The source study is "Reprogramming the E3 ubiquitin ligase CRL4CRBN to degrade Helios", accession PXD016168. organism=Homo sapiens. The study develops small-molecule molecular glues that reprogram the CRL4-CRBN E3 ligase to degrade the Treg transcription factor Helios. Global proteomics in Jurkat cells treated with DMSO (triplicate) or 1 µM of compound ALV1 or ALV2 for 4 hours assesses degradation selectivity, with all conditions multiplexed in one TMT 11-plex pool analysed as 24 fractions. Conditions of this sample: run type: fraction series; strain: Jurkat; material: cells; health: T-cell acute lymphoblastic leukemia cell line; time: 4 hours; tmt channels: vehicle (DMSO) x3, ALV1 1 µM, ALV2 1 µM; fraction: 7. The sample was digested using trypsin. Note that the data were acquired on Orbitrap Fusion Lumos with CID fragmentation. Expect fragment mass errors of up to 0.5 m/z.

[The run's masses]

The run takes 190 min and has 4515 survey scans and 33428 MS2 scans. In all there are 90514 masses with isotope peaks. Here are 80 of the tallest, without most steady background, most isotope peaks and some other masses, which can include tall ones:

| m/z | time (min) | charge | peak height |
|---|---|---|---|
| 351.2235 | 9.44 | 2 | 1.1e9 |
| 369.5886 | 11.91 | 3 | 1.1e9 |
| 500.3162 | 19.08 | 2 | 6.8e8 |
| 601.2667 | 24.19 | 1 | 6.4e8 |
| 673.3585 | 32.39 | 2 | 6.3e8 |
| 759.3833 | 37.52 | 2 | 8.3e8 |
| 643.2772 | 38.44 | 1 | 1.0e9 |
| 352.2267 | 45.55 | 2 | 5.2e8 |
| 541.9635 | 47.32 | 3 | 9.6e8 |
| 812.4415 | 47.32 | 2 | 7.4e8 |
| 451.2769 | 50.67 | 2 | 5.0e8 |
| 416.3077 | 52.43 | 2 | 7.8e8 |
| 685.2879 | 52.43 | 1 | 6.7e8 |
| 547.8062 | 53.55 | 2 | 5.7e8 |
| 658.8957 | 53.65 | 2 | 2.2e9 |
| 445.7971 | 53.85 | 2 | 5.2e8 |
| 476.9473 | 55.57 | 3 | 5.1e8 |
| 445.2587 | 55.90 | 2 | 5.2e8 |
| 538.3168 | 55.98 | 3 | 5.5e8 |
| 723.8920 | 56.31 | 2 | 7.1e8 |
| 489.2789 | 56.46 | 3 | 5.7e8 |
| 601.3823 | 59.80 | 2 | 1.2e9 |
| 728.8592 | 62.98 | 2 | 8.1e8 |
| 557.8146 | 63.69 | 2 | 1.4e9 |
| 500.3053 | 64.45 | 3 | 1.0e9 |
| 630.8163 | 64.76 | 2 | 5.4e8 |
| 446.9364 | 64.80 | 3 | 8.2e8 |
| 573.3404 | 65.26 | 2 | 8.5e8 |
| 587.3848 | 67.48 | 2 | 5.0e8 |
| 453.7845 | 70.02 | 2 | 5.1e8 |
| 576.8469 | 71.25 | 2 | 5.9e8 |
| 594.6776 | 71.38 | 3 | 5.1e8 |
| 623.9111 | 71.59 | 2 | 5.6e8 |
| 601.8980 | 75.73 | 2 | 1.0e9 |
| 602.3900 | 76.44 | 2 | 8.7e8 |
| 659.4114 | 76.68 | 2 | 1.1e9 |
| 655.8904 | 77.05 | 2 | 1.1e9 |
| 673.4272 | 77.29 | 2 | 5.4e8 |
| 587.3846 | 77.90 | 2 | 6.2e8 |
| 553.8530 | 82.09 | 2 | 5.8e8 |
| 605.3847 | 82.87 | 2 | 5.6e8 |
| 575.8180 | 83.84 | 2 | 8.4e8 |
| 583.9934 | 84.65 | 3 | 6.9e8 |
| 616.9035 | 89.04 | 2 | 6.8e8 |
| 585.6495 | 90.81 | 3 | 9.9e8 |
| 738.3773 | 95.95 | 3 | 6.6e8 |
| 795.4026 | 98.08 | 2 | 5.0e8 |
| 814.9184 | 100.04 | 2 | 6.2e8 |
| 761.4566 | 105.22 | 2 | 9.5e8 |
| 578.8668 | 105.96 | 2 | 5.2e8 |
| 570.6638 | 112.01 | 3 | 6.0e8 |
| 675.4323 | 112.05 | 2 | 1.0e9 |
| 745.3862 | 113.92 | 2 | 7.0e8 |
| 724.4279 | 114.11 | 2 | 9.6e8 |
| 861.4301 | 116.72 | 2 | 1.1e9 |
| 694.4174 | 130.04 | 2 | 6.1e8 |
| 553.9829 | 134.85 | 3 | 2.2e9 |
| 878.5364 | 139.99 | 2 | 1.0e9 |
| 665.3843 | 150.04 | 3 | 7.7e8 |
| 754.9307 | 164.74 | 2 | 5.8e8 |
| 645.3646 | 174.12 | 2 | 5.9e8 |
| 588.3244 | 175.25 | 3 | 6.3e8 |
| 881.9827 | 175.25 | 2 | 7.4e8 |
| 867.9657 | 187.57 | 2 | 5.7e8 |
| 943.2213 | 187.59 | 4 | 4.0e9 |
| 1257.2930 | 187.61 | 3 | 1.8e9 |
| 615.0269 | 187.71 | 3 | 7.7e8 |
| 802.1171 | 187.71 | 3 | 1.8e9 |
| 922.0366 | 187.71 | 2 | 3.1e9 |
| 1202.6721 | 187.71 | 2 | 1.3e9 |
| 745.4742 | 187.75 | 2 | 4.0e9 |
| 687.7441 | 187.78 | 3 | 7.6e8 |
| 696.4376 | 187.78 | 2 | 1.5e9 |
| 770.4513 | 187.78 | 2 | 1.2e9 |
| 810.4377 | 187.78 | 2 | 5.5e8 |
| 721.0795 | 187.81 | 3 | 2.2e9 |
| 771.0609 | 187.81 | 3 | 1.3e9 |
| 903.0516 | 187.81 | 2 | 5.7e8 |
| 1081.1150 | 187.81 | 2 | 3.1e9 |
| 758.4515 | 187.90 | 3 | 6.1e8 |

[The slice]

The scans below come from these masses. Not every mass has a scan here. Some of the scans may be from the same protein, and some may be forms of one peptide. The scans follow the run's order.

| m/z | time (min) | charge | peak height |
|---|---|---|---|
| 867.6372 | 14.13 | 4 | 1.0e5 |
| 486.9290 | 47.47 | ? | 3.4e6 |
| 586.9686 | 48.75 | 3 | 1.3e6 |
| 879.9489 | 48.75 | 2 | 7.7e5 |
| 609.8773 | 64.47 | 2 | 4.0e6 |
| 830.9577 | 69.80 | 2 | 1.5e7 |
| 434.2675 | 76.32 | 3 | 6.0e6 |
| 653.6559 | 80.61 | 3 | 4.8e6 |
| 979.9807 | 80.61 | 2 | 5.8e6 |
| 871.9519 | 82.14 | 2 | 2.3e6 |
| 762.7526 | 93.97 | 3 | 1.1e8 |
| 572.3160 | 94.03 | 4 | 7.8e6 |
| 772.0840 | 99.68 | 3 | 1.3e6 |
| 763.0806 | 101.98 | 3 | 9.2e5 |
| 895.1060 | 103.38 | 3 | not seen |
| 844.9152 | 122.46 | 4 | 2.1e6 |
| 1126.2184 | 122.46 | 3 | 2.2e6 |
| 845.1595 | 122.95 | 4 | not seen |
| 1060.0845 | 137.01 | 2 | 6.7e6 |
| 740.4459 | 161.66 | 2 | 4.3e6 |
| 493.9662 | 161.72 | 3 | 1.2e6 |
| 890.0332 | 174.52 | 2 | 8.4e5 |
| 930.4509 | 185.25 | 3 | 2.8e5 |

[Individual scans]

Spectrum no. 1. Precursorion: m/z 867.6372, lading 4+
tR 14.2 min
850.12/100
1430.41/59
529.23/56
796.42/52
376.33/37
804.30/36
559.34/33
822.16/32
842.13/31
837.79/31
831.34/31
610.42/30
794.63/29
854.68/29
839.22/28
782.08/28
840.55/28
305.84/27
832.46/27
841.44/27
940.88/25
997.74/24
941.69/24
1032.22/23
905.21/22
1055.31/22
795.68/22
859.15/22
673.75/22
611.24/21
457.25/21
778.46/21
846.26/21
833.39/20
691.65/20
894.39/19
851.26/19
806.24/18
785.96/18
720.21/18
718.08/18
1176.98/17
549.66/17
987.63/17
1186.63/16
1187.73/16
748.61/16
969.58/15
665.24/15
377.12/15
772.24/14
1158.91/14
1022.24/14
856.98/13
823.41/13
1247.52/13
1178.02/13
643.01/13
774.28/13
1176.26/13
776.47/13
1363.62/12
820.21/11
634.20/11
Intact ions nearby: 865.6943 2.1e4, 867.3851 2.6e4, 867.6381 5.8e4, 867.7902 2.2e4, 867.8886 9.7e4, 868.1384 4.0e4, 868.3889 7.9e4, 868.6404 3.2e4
Peak labels: y1 +K[TMT6plex] = 376.33, y3 +PH = 610.42, y3²⁺ = 305.84, y5 +DD = 840.55, y7²⁺ +NY = 559.34, y17²⁺ = 894.39, y27²⁺ = 1186.63, b6 = 831.34, b13²⁺ = 691.65, b15²⁺ +GG = 748.61, b20²⁺ = 905.21, b21²⁺ +A = 940.88, b23²⁺ +GG = 997.74, b28²⁺ = 1176.26, b17-H2O²⁺ = 796.42
Possible peptides:
1. [TMT6plex]-T[Formyl]DNAGDQHGGGGGGGGGAGAAGGGGGGENYDDPHK[TMT6plex] | 35%
2. none of these | 65%
Protein: Heterogeneous nuclear ribonucleoprotein L (HNRNPL, P14866), if the peptide is right

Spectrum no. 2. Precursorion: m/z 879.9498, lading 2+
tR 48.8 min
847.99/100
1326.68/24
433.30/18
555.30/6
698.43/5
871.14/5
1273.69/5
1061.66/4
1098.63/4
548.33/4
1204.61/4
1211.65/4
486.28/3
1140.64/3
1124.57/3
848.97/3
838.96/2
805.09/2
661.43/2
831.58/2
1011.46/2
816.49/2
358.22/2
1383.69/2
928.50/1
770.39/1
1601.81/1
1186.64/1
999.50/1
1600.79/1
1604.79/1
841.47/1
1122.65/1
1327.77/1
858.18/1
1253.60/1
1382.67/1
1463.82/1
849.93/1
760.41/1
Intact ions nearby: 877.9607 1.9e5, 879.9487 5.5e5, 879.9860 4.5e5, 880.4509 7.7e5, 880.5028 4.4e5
Peak labels: y5 = 555.30, y11 = 1124.57, b9 = 1204.61, a10 = 1273.69, p-H2O²⁺ = 871.14
Possible peptides:
1. [TMT6plex]-M[Oxidation]EELGLASQPPEGR | 90%
Protein: Retinoic acid-induced protein 1 (RAI1, Q7Z5J4)

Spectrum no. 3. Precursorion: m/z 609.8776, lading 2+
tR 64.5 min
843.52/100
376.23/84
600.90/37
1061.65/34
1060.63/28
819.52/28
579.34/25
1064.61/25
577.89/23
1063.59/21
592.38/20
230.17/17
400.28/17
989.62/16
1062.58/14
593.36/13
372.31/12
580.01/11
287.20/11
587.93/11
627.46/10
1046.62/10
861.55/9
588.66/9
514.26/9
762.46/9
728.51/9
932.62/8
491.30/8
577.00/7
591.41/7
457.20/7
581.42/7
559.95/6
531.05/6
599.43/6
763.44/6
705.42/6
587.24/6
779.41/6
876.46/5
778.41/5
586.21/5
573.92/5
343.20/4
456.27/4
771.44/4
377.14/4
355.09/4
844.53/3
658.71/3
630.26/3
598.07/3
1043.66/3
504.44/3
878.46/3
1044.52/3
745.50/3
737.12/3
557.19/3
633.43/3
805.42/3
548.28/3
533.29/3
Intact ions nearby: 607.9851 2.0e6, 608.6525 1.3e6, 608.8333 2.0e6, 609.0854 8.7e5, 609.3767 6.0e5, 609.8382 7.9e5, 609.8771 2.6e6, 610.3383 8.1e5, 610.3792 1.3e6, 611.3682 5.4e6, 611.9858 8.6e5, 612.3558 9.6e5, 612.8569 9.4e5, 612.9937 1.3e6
Peak labels: y1 +K[TMT6plex] = 376.23, y2 +D = 491.30, y3 +T = 592.38, y4 +L = 705.42, y5 +G = 762.46, y6 +G = 819.52, y7 +L = 932.62, b1 +[TMT6plex]-G = 287.20, b2 +L = 400.28, b3 +G = 457.20, b4 +G = 514.26, b5 +L = 627.46, b6 +T = 728.51, b7 +D = 843.52, y5-NH3 = 745.50, a2 = 372.31, a5 = 599.43, p-H2O²⁺ = 600.90, y1 iso1 = 377.14, y5 iso1 = 763.44, b7 iso1 = 844.53
Possible peptides:
1. [TMT6plex]-GLGGLTDK[TMT6plex] | 99%
Protein: Purine nucleoside phosphorylase (PNP, P00491)

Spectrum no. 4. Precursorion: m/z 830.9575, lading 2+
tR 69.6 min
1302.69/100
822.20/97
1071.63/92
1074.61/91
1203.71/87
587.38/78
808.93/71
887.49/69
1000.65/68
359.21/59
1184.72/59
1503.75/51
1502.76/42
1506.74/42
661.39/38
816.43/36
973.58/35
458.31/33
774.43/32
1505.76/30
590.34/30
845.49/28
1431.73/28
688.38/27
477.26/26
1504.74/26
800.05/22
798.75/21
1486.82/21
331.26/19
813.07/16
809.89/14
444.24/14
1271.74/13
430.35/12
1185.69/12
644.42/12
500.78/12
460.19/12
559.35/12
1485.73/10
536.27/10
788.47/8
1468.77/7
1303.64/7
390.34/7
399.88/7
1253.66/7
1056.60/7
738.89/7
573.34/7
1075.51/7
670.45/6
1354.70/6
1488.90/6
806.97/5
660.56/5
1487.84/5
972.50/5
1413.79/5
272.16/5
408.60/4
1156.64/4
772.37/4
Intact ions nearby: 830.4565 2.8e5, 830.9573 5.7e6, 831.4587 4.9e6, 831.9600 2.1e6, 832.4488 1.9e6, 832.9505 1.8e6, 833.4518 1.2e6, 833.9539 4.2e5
Peak labels: y3 +TNR = 390.34, y4 +S = 477.26, y5 +L = 590.34, y6 +A = 661.39, y7 +L = 774.43, y8 +A = 845.49, y9 +Q = 973.58, y10 +T = 1074.61, y11 +E = 1203.71, y12 +V = 1302.69, b1 +[TMT6plex]-E = 359.21, b2 +V = 458.31, b3 +E = 587.38, b4 +T = 688.38, b5 +Q = 816.43, b6 +A = 887.49, b7 +L = 1000.65, b8 +A = 1071.63, b9 +L = 1184.72, b10 +S = 1271.74, b12 +TN = 1486.82, y2-NH3 = 272.16, y4-NH3 = 460.19, y5-NH3 = 573.34, y6-NH3 = 644.42, y10-H2O = 1056.60, b4-H2O = 670.45, b10-H2O = 1253.66, b11-H2O = 1354.70, b12-H2O = 1468.77, a1 = 331.26, a2 = 430.35, a3 = 559.35, a5 = 788.47, a7 = 972.50, a9 = 1156.64, p-H2O²⁺ = 822.20, y10 iso1 = 1075.51, b9 iso1 = 1185.69, y12 iso1 = 1303.64, b12 iso1 = 1487.84
Possible peptides:
1. [TMT6plex]-EVETQALALSTNR | 99%
Protein: Nucleolar protein 9 (NOP9, Q86U38)

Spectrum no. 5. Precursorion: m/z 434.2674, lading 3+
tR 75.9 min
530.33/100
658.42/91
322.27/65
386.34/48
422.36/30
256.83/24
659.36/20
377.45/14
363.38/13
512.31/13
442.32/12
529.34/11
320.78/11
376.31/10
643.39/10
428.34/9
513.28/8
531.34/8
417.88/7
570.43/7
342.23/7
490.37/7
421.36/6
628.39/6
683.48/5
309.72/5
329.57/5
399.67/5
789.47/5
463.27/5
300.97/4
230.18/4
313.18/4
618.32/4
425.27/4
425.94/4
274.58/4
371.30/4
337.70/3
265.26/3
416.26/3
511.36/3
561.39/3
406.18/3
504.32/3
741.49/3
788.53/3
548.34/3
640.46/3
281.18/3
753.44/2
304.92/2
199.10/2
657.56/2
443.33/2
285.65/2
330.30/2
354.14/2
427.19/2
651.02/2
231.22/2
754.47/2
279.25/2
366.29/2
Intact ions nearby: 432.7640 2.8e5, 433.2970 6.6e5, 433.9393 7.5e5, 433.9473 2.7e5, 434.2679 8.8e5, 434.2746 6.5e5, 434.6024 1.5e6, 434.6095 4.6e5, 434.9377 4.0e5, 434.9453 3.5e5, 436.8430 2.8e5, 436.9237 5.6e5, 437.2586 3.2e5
Peak labels: -
Possible peptides: no reliable match

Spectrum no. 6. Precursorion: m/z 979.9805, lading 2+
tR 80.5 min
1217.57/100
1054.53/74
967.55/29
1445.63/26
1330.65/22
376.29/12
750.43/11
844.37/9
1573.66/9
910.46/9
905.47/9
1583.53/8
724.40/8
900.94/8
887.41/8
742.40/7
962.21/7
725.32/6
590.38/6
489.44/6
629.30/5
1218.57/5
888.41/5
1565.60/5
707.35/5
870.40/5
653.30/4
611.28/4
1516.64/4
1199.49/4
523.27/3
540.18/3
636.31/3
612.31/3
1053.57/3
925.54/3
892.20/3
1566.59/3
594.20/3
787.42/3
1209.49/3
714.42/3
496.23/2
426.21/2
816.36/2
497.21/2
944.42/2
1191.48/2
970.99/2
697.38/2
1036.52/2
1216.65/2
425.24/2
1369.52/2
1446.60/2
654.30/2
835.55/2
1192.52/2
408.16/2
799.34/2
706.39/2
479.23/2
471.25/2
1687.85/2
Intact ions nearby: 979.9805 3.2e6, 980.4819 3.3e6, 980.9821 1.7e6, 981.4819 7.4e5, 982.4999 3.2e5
Peak labels: y1 +K[TMT6plex] = 376.29, y2 +L = 489.44, y3 +T = 590.38, y4 +C[Carbamidomethyl] = 750.43, y5 +C[Carbamidomethyl] = 910.46, y6 +G = 967.55, y7 +S = 1054.53, y8 +Y = 1217.57, y9 +I = 1330.65, y10 +D = 1445.63, y11 +A = 1516.64, y12 +G = 1573.66, y12²⁺ = 787.42, y13²⁺ +N = 844.37, y14²⁺ +L = 900.94, y15²⁺ +S = 944.42, b7 = 629.30, b8 +I = 742.40, b9 +Y = 905.47, b12 +SGC[Carbamidomethyl] = 1209.49, b13 +C[Carbamidomethyl] = 1369.52, b15 +TL = 1583.53, y7-H2O = 1036.52, y8-H2O = 1199.49, b5-H2O = 425.24, b5-NH3 = 426.21, b6-H2O = 496.23, b7-H2O = 611.28, b8-H2O = 724.40, b9-H2O = 887.41, b12-H2O = 1191.48, b15-H2O = 1565.60, p-H2O²⁺ = 970.99, y8 iso1 = 1218.57, y10 iso1 = 1446.60
Possible peptides:
1. ASLNGADIYSGC[Carbamidomethyl]C[Carbamidomethyl]TLK[TMT6plex] | 99%
Protein: Heterogeneous nuclear ribonucleoprotein L (HNRNPL, P14866)

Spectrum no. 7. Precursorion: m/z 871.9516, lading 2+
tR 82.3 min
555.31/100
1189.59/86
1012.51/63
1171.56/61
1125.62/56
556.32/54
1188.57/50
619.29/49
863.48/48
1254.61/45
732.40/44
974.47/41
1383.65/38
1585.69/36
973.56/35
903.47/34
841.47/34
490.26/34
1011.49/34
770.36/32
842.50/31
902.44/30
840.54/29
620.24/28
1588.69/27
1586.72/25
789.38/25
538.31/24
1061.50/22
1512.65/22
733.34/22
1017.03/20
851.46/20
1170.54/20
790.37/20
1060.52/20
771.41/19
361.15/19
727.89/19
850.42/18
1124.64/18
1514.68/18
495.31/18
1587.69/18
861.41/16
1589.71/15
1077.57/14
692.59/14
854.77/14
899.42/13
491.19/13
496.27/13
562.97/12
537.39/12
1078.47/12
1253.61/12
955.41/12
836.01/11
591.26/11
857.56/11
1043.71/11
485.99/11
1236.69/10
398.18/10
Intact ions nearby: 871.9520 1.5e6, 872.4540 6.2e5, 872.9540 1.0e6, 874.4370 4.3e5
Compared with scan 2, this peptide measures about 16.00 Da lighter. The peaks in common include that scan's y5 and y11. Shifted by that mass: scan 2's b9 to 1188.57.
Peak labels: y5 = 555.31, y7 +SQ = 770.36, y8 +A = 841.47, y10 +GL = 1011.49, y11 +L = 1124.64, y11²⁺ = 562.97, y12 +E = 1253.61, b2 +[TMT6plex]-ME = 490.26, b3 +E = 619.29, b4 +L = 732.40, b5 +G = 789.38, b6 +L = 902.44, b7 +A = 973.56, b8 +S = 1060.52, b9 +Q = 1188.57, y5-NH3 = 538.31, b9-H2O = 1170.54, b9-NH3 = 1171.56, a3 = 591.26, y3 or b1 = 361.15, b2 iso1 = 491.19, b4 iso1 = 733.34
Possible peptides:
1. [TMT6plex]-MEELGLASQPPEGR | 99%
Protein: Retinoic acid-induced protein 1 (RAI1, Q7Z5J4)

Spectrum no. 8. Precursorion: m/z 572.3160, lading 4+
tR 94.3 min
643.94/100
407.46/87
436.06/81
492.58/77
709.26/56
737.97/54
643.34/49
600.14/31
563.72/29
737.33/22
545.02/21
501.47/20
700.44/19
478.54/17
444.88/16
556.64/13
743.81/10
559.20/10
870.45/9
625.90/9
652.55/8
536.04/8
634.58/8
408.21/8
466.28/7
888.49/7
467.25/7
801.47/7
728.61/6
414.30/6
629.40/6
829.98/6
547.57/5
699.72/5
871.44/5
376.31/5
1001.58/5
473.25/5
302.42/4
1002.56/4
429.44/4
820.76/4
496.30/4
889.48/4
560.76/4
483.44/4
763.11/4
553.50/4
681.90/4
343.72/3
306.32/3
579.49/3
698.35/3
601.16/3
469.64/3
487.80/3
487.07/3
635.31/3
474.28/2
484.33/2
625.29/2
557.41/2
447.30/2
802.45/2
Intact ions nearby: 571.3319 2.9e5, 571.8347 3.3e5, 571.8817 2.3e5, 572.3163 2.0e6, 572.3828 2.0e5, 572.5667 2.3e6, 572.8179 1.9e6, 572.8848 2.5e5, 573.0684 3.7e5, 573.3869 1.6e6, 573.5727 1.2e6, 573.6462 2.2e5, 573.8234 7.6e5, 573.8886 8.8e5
Peak labels: y4 = 466.28, y7²⁺ +PIH = 407.46, y8 +G = 870.45, y8²⁺ = 436.06, y9²⁺ +L = 492.58, y10²⁺ +Q = 556.64, y11²⁺ +S = 600.14, y12²⁺ +S = 643.34, y14²⁺ +SI = 743.81, b2 +[TMT6plex]-LA = 414.30, b4 +SQ = 629.40, b6 +GD = 801.47, b7 +S = 888.49, b7²⁺ = 444.88, b8 +I = 1001.58, b9²⁺ +S = 545.02, b11²⁺ +SQ = 652.55, b12²⁺ +L = 709.26, b13²⁺ +G = 737.33, b3 or b8²⁺ = 501.47, b6 iso1 = 802.45, b7 iso1 = 889.48
Possible peptides:
1. [TMT6plex]-LASQGDSISSQLGPIHPPPR | 99%
Protein: Far upstream element-binding protein 2 (KHSRP, Q92945)

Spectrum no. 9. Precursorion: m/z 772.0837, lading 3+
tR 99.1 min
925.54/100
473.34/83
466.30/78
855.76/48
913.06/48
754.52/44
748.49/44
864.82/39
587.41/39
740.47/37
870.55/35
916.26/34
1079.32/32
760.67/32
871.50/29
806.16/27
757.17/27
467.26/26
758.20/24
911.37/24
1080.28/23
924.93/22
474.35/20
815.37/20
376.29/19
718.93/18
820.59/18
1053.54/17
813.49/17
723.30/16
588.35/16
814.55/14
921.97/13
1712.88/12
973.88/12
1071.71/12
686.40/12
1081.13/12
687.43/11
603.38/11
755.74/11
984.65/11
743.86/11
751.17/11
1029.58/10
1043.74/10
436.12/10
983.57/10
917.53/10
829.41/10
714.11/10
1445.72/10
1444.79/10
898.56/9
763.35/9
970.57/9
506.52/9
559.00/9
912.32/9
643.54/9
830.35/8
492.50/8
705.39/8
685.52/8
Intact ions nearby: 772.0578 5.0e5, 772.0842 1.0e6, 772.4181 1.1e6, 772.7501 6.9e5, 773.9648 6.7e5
Peak labels: y4 = 466.30, y5 +H = 603.38, y7 +PI = 813.49, y8 +G = 870.55, y8²⁺ = 436.12, y9 +L = 983.57, y9²⁺ = 492.50, y12²⁺ +SSQ = 643.54, y15²⁺ +DS[Formyl]I = 815.37, b5 = 686.40, b8 +DS[Formyl]I = 1029.58, b9²⁺ +S = 559.00, b12 +SQL = 1444.79, b12²⁺ = 723.30, b16²⁺ = 924.93, b17²⁺ +P = 973.88, y14-H2O²⁺ = 748.49, y15-H2O²⁺ = 806.16, b12-H2O²⁺ = 714.11, a3 = 473.34, b7-H2O or y17-H2O²⁺ = 898.56, b7 or b16-H2O²⁺ = 916.26, y4 iso1 = 467.26, b12 iso1 = 1445.72
Possible peptides:
1. [TMT6plex]-LASQGDS[Formyl]ISSQLGPIHPPPR | 50%
2. [TMT6plex]-LAS[Formyl]QGDSISSQLGPIHPPPR | 30%
3. none of these | 20%
Positional isomers that this scan does not fully resolve.
Protein: Far upstream element-binding protein 2 (KHSRP, Q92945), if the peptide is right

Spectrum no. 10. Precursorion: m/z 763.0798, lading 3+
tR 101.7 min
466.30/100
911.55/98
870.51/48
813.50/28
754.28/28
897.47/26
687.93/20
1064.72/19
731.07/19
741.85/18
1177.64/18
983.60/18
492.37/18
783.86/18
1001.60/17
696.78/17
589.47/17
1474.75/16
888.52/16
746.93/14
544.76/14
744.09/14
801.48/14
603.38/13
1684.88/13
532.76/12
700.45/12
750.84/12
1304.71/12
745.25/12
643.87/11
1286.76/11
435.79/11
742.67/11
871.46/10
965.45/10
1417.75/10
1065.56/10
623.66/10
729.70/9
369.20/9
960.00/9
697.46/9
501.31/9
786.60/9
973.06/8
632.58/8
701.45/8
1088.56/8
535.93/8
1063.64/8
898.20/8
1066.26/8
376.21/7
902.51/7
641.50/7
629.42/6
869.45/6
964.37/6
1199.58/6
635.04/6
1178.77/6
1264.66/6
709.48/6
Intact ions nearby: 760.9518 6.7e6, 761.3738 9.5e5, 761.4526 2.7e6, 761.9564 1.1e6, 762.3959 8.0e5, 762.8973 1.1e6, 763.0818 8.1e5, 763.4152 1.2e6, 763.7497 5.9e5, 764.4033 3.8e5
Compared with scan 8, this peptide measures about 0.98 Da heavier. Recurring here: that scan's b4, b7, b8, b12²⁺, y4, y8 and y14²⁺.
Peak labels: y3 +PPR = 369.20, y4 +P = 466.30, y5 +H = 603.38, y7 +PI = 813.50, y8 +G = 870.51, y9 +L = 983.60, y11 +SQ[Deamidated] = 1199.58, y12 +S = 1286.76, y14²⁺ +SI = 744.09, y19²⁺ = 973.06, b3 +[TMT6plex]-LAS = 501.31, b4 +Q = 629.42, b7 +GDS = 888.52, b8 +I = 1001.60, b9 +S = 1088.56, b11 +SQ[Deamidated] = 1304.71, b12 +L = 1417.75, b12²⁺ = 709.48, b13 +G = 1474.75, b14²⁺ +P = 786.60, b15 +I = 1684.88, b16²⁺ +H = 911.55, b17²⁺ +P = 960.00, y12-H2O²⁺ = 635.04, b16-H2O²⁺ = 902.51, y12²⁺ or b11-H2O²⁺ = 643.87, y13²⁺ or b12-H2O²⁺ = 700.45, b6 or y15²⁺ = 801.48
Possible peptides:
1. [TMT6plex]-LASQGDSISSQ[Deamidated]LGPIHPPPR | 98%
Protein: Far upstream element-binding protein 2 (KHSRP, Q92945)

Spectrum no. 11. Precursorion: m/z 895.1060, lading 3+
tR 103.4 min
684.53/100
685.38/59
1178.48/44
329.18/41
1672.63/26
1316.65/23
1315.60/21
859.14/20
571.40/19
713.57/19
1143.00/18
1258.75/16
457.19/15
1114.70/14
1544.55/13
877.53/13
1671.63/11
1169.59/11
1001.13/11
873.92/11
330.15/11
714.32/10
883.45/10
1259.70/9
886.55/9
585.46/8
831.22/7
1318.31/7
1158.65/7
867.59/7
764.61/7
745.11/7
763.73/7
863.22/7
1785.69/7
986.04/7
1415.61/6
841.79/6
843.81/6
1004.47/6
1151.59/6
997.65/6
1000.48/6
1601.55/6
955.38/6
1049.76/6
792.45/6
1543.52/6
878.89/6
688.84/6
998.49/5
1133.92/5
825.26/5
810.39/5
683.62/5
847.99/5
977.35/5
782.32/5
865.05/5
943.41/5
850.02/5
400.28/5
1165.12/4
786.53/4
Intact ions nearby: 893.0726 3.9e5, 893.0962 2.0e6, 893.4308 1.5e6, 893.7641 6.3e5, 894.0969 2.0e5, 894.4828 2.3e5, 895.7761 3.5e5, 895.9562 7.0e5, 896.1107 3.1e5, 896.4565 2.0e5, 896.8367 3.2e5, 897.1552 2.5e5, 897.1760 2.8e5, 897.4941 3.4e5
Peak labels: y3 +PGR = 329.18, y4 +A = 400.28, y5 +G = 457.19, y7 +GA = 585.46, y8 +E = 714.32, y15²⁺ = 713.57, y17²⁺ +C[Carbamidomethyl]T = 843.81, y20²⁺ +PES = 1000.48, b3 +[TMT6plex]-DLL = 571.40, b4 +L = 684.53, b7 +PES = 997.65, b9 +C[Carbamidomethyl]T = 1258.75, b10 +G = 1315.60, b14²⁺ = 847.99, b20²⁺ = 1143.00, b21²⁺ +A = 1178.48, b13-H2O²⁺ = 810.39, b4 iso1 = 685.38, b9 iso1 = 1259.70
Possible peptides:
1. [TMT6plex]-DLLLPESC[Carbamidomethyl]TGPPQGQM[Oxidation]EGAGAPGR | 99%
Protein: Retinoic acid-induced protein 1 (RAI1, Q7Z5J4)

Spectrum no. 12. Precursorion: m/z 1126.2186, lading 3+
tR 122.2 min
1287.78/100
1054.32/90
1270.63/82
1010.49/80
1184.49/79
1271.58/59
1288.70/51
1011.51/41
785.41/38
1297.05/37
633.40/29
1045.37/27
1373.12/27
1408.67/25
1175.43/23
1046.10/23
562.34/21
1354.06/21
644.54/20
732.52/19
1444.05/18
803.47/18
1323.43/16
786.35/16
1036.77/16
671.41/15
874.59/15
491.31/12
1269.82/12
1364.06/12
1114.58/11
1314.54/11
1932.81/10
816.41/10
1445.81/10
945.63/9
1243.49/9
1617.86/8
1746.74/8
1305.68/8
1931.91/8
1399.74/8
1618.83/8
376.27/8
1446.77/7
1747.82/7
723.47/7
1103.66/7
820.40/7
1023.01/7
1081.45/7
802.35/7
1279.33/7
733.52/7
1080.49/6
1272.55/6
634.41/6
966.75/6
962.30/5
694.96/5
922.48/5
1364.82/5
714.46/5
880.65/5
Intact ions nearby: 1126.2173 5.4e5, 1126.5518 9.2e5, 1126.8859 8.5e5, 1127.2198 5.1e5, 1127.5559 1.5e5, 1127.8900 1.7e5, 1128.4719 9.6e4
Peak labels: y1 +K[TMT6plex] = 376.27, y2 +D = 491.31, y3 +A = 562.34, y4 +A = 633.40, y5 +V = 732.52, y6 +A = 803.47, y7 +A = 874.59, y8 +A = 945.63, y10 +GT = 1103.66, y12 +PS = 1287.78, y12²⁺ = 644.54, y13²⁺ +T = 694.96, y14 +G = 1445.81, y14²⁺ = 723.47, y17²⁺ +GGA = 816.41, y18²⁺ +E = 880.65, y19²⁺ +Y = 962.30, y21²⁺ +PS = 1054.32, y23²⁺ +PY = 1184.49, y25²⁺ +PQ = 1297.05, y26²⁺ +N = 1354.06, b3 +[TMT6plex]-DYY = 671.41, b4 +N = 785.41, b6 +PQ = 1010.49, b8 +PY = 1270.63, b11 +PSY = 1617.86, b12 +E = 1746.74, b15 +GGA = 1931.91, b15²⁺ = 966.75, b24²⁺ = 1323.43, b25²⁺ +V = 1373.12, b27²⁺ +AA = 1444.05, y12-H2O = 1269.82, b17-H2O²⁺ = 1036.77, b17²⁺ or y21-H2O²⁺ = 1045.37, y4 iso1 = 634.41, y5 iso1 = 733.52, b4 iso1 = 786.35, b6 iso1 = 1011.51, b8 iso1 = 1271.58, y12 iso1 = 1288.70, y14 iso1 = 1446.77, b11 iso1 = 1618.83, b12 iso1 = 1747.82, b15 iso1 = 1932.81
Possible peptides:
1. [TMT6plex]-DYYNPQPYPSYEGGAGTPSGTAAAVAADK[TMT6plex] | 99%
Protein: Retinoic acid-induced protein 1 (RAI1, Q7Z5J4)

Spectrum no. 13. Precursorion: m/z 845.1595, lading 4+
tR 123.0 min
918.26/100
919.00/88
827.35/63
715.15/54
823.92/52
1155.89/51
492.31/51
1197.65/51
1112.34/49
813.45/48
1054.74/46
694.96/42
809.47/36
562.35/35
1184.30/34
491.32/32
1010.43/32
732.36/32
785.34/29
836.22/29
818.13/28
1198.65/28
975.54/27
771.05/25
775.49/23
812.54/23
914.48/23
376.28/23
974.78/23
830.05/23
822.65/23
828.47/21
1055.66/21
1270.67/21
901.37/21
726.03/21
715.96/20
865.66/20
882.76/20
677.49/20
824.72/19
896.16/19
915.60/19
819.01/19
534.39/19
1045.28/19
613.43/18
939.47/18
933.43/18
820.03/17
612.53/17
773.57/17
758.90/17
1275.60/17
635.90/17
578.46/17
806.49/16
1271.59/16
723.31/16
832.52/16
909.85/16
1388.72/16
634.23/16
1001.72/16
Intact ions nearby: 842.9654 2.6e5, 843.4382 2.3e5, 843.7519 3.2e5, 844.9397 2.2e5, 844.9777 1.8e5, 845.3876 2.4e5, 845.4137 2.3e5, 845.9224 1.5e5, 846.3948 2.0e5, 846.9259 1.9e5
Peak labels: y1 +K[TMT6plex] = 376.28, y2 +D = 491.32, y3 +A = 562.35, y5 +VA = 732.36, y13 = 1388.72, y13²⁺ = 694.96, y14²⁺ +G = 723.31, y15²⁺ +A = 758.90, y23²⁺ = 1184.30, b4 = 785.34, b6 +PQ = 1010.43, b11²⁺ = 809.47, b8 or y12-NH3 = 1270.67
Possible peptides:
1. [TMT6plex]-DYYNPQPYPSYEGGAGTPSGTAAAVAADK[TMT6plex] isolated at M+1 | 60%
2. [TMT6plex]-DYYNPQ[Deamidated]PYPSYEGGAGTPSGTAAAVAADK[TMT6plex] | 15%
3. [TMT6plex]-DYYN[Deamidated]PQPYPSYEGGAGTPSGTAAAVAADK[TMT6plex] | 10%
4. none of these | 15%
Either deamidation, or the instrument picked a heavier isotope.
Protein: Retinoic acid-induced protein 1 (RAI1, Q7Z5J4)

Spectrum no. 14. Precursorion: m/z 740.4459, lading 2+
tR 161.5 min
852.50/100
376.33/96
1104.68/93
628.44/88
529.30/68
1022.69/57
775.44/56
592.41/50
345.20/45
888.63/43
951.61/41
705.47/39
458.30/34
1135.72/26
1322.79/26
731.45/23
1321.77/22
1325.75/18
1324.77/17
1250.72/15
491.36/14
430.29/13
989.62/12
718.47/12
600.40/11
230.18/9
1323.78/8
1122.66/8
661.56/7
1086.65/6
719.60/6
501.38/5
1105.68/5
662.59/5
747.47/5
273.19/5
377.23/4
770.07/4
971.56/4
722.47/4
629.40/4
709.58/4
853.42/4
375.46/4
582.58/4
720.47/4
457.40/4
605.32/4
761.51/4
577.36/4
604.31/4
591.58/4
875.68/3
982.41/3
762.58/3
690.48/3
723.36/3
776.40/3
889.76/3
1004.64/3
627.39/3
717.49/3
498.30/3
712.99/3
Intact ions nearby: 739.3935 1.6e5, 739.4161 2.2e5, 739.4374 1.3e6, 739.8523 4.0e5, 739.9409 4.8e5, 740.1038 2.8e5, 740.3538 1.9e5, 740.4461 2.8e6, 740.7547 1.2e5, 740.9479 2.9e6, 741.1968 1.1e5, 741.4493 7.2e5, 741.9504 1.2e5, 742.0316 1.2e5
Peak labels: y1 +K[TMT6plex] = 376.33, y2 +D = 491.36, y3 +T = 592.41, y4 +I = 705.47, y5 +F = 852.50, y6 +V = 951.61, y7 +A = 1022.69, y8 +I = 1135.72, b1 +[TMT6plex]-D = 345.20, b2 +I = 458.30, b3 +A = 529.30, b4 +V = 628.44, b5 +F = 775.44, b6 +I = 888.63, b7 +T = 989.62, b8 +D = 1104.68, y7-H2O = 1004.64, b7-H2O = 971.56, b8-H2O = 1086.65, a2 = 430.29, a3 = 501.38, a4 = 600.40, a5 = 747.47, p-H2O²⁺ = 731.45, y1 iso1 = 377.23, b4 iso1 = 629.40, b5 iso1 = 776.40, y5 iso1 = 853.42, b6 iso1 = 889.76, b8 iso1 = 1105.68
Possible peptides:
1. [TMT6plex]-DIAVFITDK[TMT6plex] | 99%
Protein: Nucleolar protein 9 (NOP9, Q86U38)

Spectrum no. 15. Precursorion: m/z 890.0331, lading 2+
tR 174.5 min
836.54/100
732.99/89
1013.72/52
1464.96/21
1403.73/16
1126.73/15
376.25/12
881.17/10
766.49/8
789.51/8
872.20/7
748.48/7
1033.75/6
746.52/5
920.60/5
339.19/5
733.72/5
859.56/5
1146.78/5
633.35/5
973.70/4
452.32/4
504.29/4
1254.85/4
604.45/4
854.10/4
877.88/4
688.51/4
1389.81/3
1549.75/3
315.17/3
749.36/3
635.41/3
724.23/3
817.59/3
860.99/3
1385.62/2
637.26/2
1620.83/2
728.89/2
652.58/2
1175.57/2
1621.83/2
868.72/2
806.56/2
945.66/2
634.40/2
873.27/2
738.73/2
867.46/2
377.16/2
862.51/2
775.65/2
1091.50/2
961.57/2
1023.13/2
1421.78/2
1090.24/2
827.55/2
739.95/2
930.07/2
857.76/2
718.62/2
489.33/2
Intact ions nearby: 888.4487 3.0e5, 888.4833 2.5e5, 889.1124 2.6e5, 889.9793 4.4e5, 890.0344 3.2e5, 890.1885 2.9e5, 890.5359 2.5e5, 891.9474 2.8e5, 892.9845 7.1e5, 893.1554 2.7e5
Peak labels: y1 +K[TMT6plex] = 376.25, y2 +Q = 504.29, y4 +AL = 688.51, y5 +E = 817.59, y7 +PV = 1013.72, y8 +L = 1126.73, y9 +Q = 1254.85, y11 +PL = 1464.96, y11²⁺ = 732.99, y12²⁺ +I = 789.51, b3 +NSI = 315.17, b7 = 766.49, b10 +PVE = 1091.50, b13 +ALQ = 1403.73, b6-H2O = 635.41, b7-H2O = 748.48, b9-NH3 = 945.66, p-H2O²⁺ = 881.17, y1 iso1 = 377.16
Possible peptides:
1. NSIPLQLPVEALQK[TMT6plex] | 99%
Protein: F-box/LRR-repeat protein 6 (FBXL6, Q8N531)

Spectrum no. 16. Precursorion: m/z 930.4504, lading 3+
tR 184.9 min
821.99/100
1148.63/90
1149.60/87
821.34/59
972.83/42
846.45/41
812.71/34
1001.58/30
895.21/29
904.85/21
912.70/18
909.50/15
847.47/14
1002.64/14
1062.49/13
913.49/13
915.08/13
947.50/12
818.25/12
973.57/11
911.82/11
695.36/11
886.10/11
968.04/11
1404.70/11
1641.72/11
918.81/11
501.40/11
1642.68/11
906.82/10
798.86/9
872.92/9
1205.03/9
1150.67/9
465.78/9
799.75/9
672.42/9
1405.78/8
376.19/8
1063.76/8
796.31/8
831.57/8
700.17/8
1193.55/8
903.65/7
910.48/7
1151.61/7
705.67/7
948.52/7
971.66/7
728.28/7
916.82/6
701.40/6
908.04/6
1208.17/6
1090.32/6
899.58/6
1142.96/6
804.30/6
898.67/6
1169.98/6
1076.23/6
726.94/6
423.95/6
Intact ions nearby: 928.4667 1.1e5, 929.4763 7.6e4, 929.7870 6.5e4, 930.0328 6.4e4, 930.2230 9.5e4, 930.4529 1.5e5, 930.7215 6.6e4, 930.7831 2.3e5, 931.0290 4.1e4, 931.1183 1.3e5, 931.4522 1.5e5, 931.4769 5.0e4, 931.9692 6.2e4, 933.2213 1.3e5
Peak labels: y1 +K[TMT6plex] = 376.19, y5 = 846.45, y5²⁺ = 423.95, y6 +T = 947.50, y7 +D = 1062.49, y8 +M = 1193.55, y12 = 1641.72, y12²⁺ = 821.34, y13²⁺ +F = 895.21, b4 = 672.42, b7 +EEA = 1001.58, b7²⁺ = 501.40, b8 +F = 1148.63, b12²⁺ = 798.86, b15²⁺ +MDT = 972.83, b18²⁺ +PED = 1142.96, y13-H2O²⁺ = 886.10, a7 = 973.57, y5 iso1 = 847.47, y6 iso1 = 948.52, b7 iso1 = 1002.64, y12 iso1 = 1642.68
Possible peptides:
1. [TMT6plex]-TEVIEEAFPGM[Oxidation]FMDTPEDEK[TMT6plex] | 85%
2. none of these | 15%
Protein: Mediator of RNA polymerase II transcription subunit 23 (MED23, Q9ULK4)

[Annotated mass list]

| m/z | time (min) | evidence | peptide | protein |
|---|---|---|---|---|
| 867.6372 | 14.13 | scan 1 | [TMT6plex]-T[Formyl]DNAGDQHGGGGGGGGGAGAAGGGGGGENYDDPHK[TMT6plex] (only a guess) | HNRNPL, if the peptide is right |
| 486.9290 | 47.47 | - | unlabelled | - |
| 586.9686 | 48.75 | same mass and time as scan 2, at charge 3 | [TMT6plex]-M[Oxidation]EELGLASQPPEGR | RAI1 |
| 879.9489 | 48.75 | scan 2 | [TMT6plex]-M[Oxidation]EELGLASQPPEGR | RAI1 |
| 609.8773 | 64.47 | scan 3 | [TMT6plex]-GLGGLTDK[TMT6plex] | PNP |
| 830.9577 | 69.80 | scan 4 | [TMT6plex]-EVETQALALSTNR | NOP9 |
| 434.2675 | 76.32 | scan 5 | unlabelled | - |
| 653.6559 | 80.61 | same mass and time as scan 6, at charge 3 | ASLNGADIYSGC[Carbamidomethyl]C[Carbamidomethyl]TLK[TMT6plex] | HNRNPL |
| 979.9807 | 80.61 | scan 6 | ASLNGADIYSGC[Carbamidomethyl]C[Carbamidomethyl]TLK[TMT6plex] | HNRNPL |
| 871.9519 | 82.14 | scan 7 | [TMT6plex]-MEELGLASQPPEGR | RAI1 |
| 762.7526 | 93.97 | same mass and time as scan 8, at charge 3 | [TMT6plex]-LASQGDSISSQLGPIHPPPR | KHSRP |
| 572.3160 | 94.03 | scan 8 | [TMT6plex]-LASQGDSISSQLGPIHPPPR | KHSRP |
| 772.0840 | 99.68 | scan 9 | [TMT6plex]-LASQGDS[Formyl]ISSQLGPIHPPPR (only a guess) | KHSRP, if the peptide is right |
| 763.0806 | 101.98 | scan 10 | [TMT6plex]-LASQGDSISSQ[Deamidated]LGPIHPPPR | KHSRP |
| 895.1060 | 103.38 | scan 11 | [TMT6plex]-DLLLPESC[Carbamidomethyl]TGPPQGQM[Oxidation]EGAGAPGR | RAI1 |
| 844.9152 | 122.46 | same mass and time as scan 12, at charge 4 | [TMT6plex]-DYYNPQPYPSYEGGAGTPSGTAAAVAADK[TMT6plex] | RAI1 |
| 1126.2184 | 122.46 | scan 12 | [TMT6plex]-DYYNPQPYPSYEGGAGTPSGTAAAVAADK[TMT6plex] | RAI1 |
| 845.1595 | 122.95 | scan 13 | [TMT6plex]-DYYNPQPYPSYEGGAGTPSGTAAAVAADK[TMT6plex] isolated at M+1 (uncertain) | RAI1 |
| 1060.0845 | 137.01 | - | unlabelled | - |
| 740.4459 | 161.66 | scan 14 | [TMT6plex]-DIAVFITDK[TMT6plex] | NOP9 |
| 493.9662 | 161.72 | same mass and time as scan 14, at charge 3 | [TMT6plex]-DIAVFITDK[TMT6plex] | NOP9 |
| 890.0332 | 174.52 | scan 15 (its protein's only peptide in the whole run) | NSIPLQLPVEALQK[TMT6plex] | FBXL6 (rests on one peptide) |
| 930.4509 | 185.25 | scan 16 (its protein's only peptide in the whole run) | [TMT6plex]-TEVIEEAFPGM[Oxidation]FMDTPEDEK[TMT6plex] | MED23 (rests on one peptide) |

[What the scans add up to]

- Scans 2, 7, 11, 12 and 13: 3 peptides of Retinoic acid-induced protein 1 (RAI1, Q7Z5J4). These scans cover residues 49-77, 1023-1046 and 1501-1514 of its 1906 residues.
- Scans 4 and 14: 2 peptides of Nucleolar protein 9 (NOP9, Q86U38). These scans cover residues 92-104 and 267-275 of its 636 residues.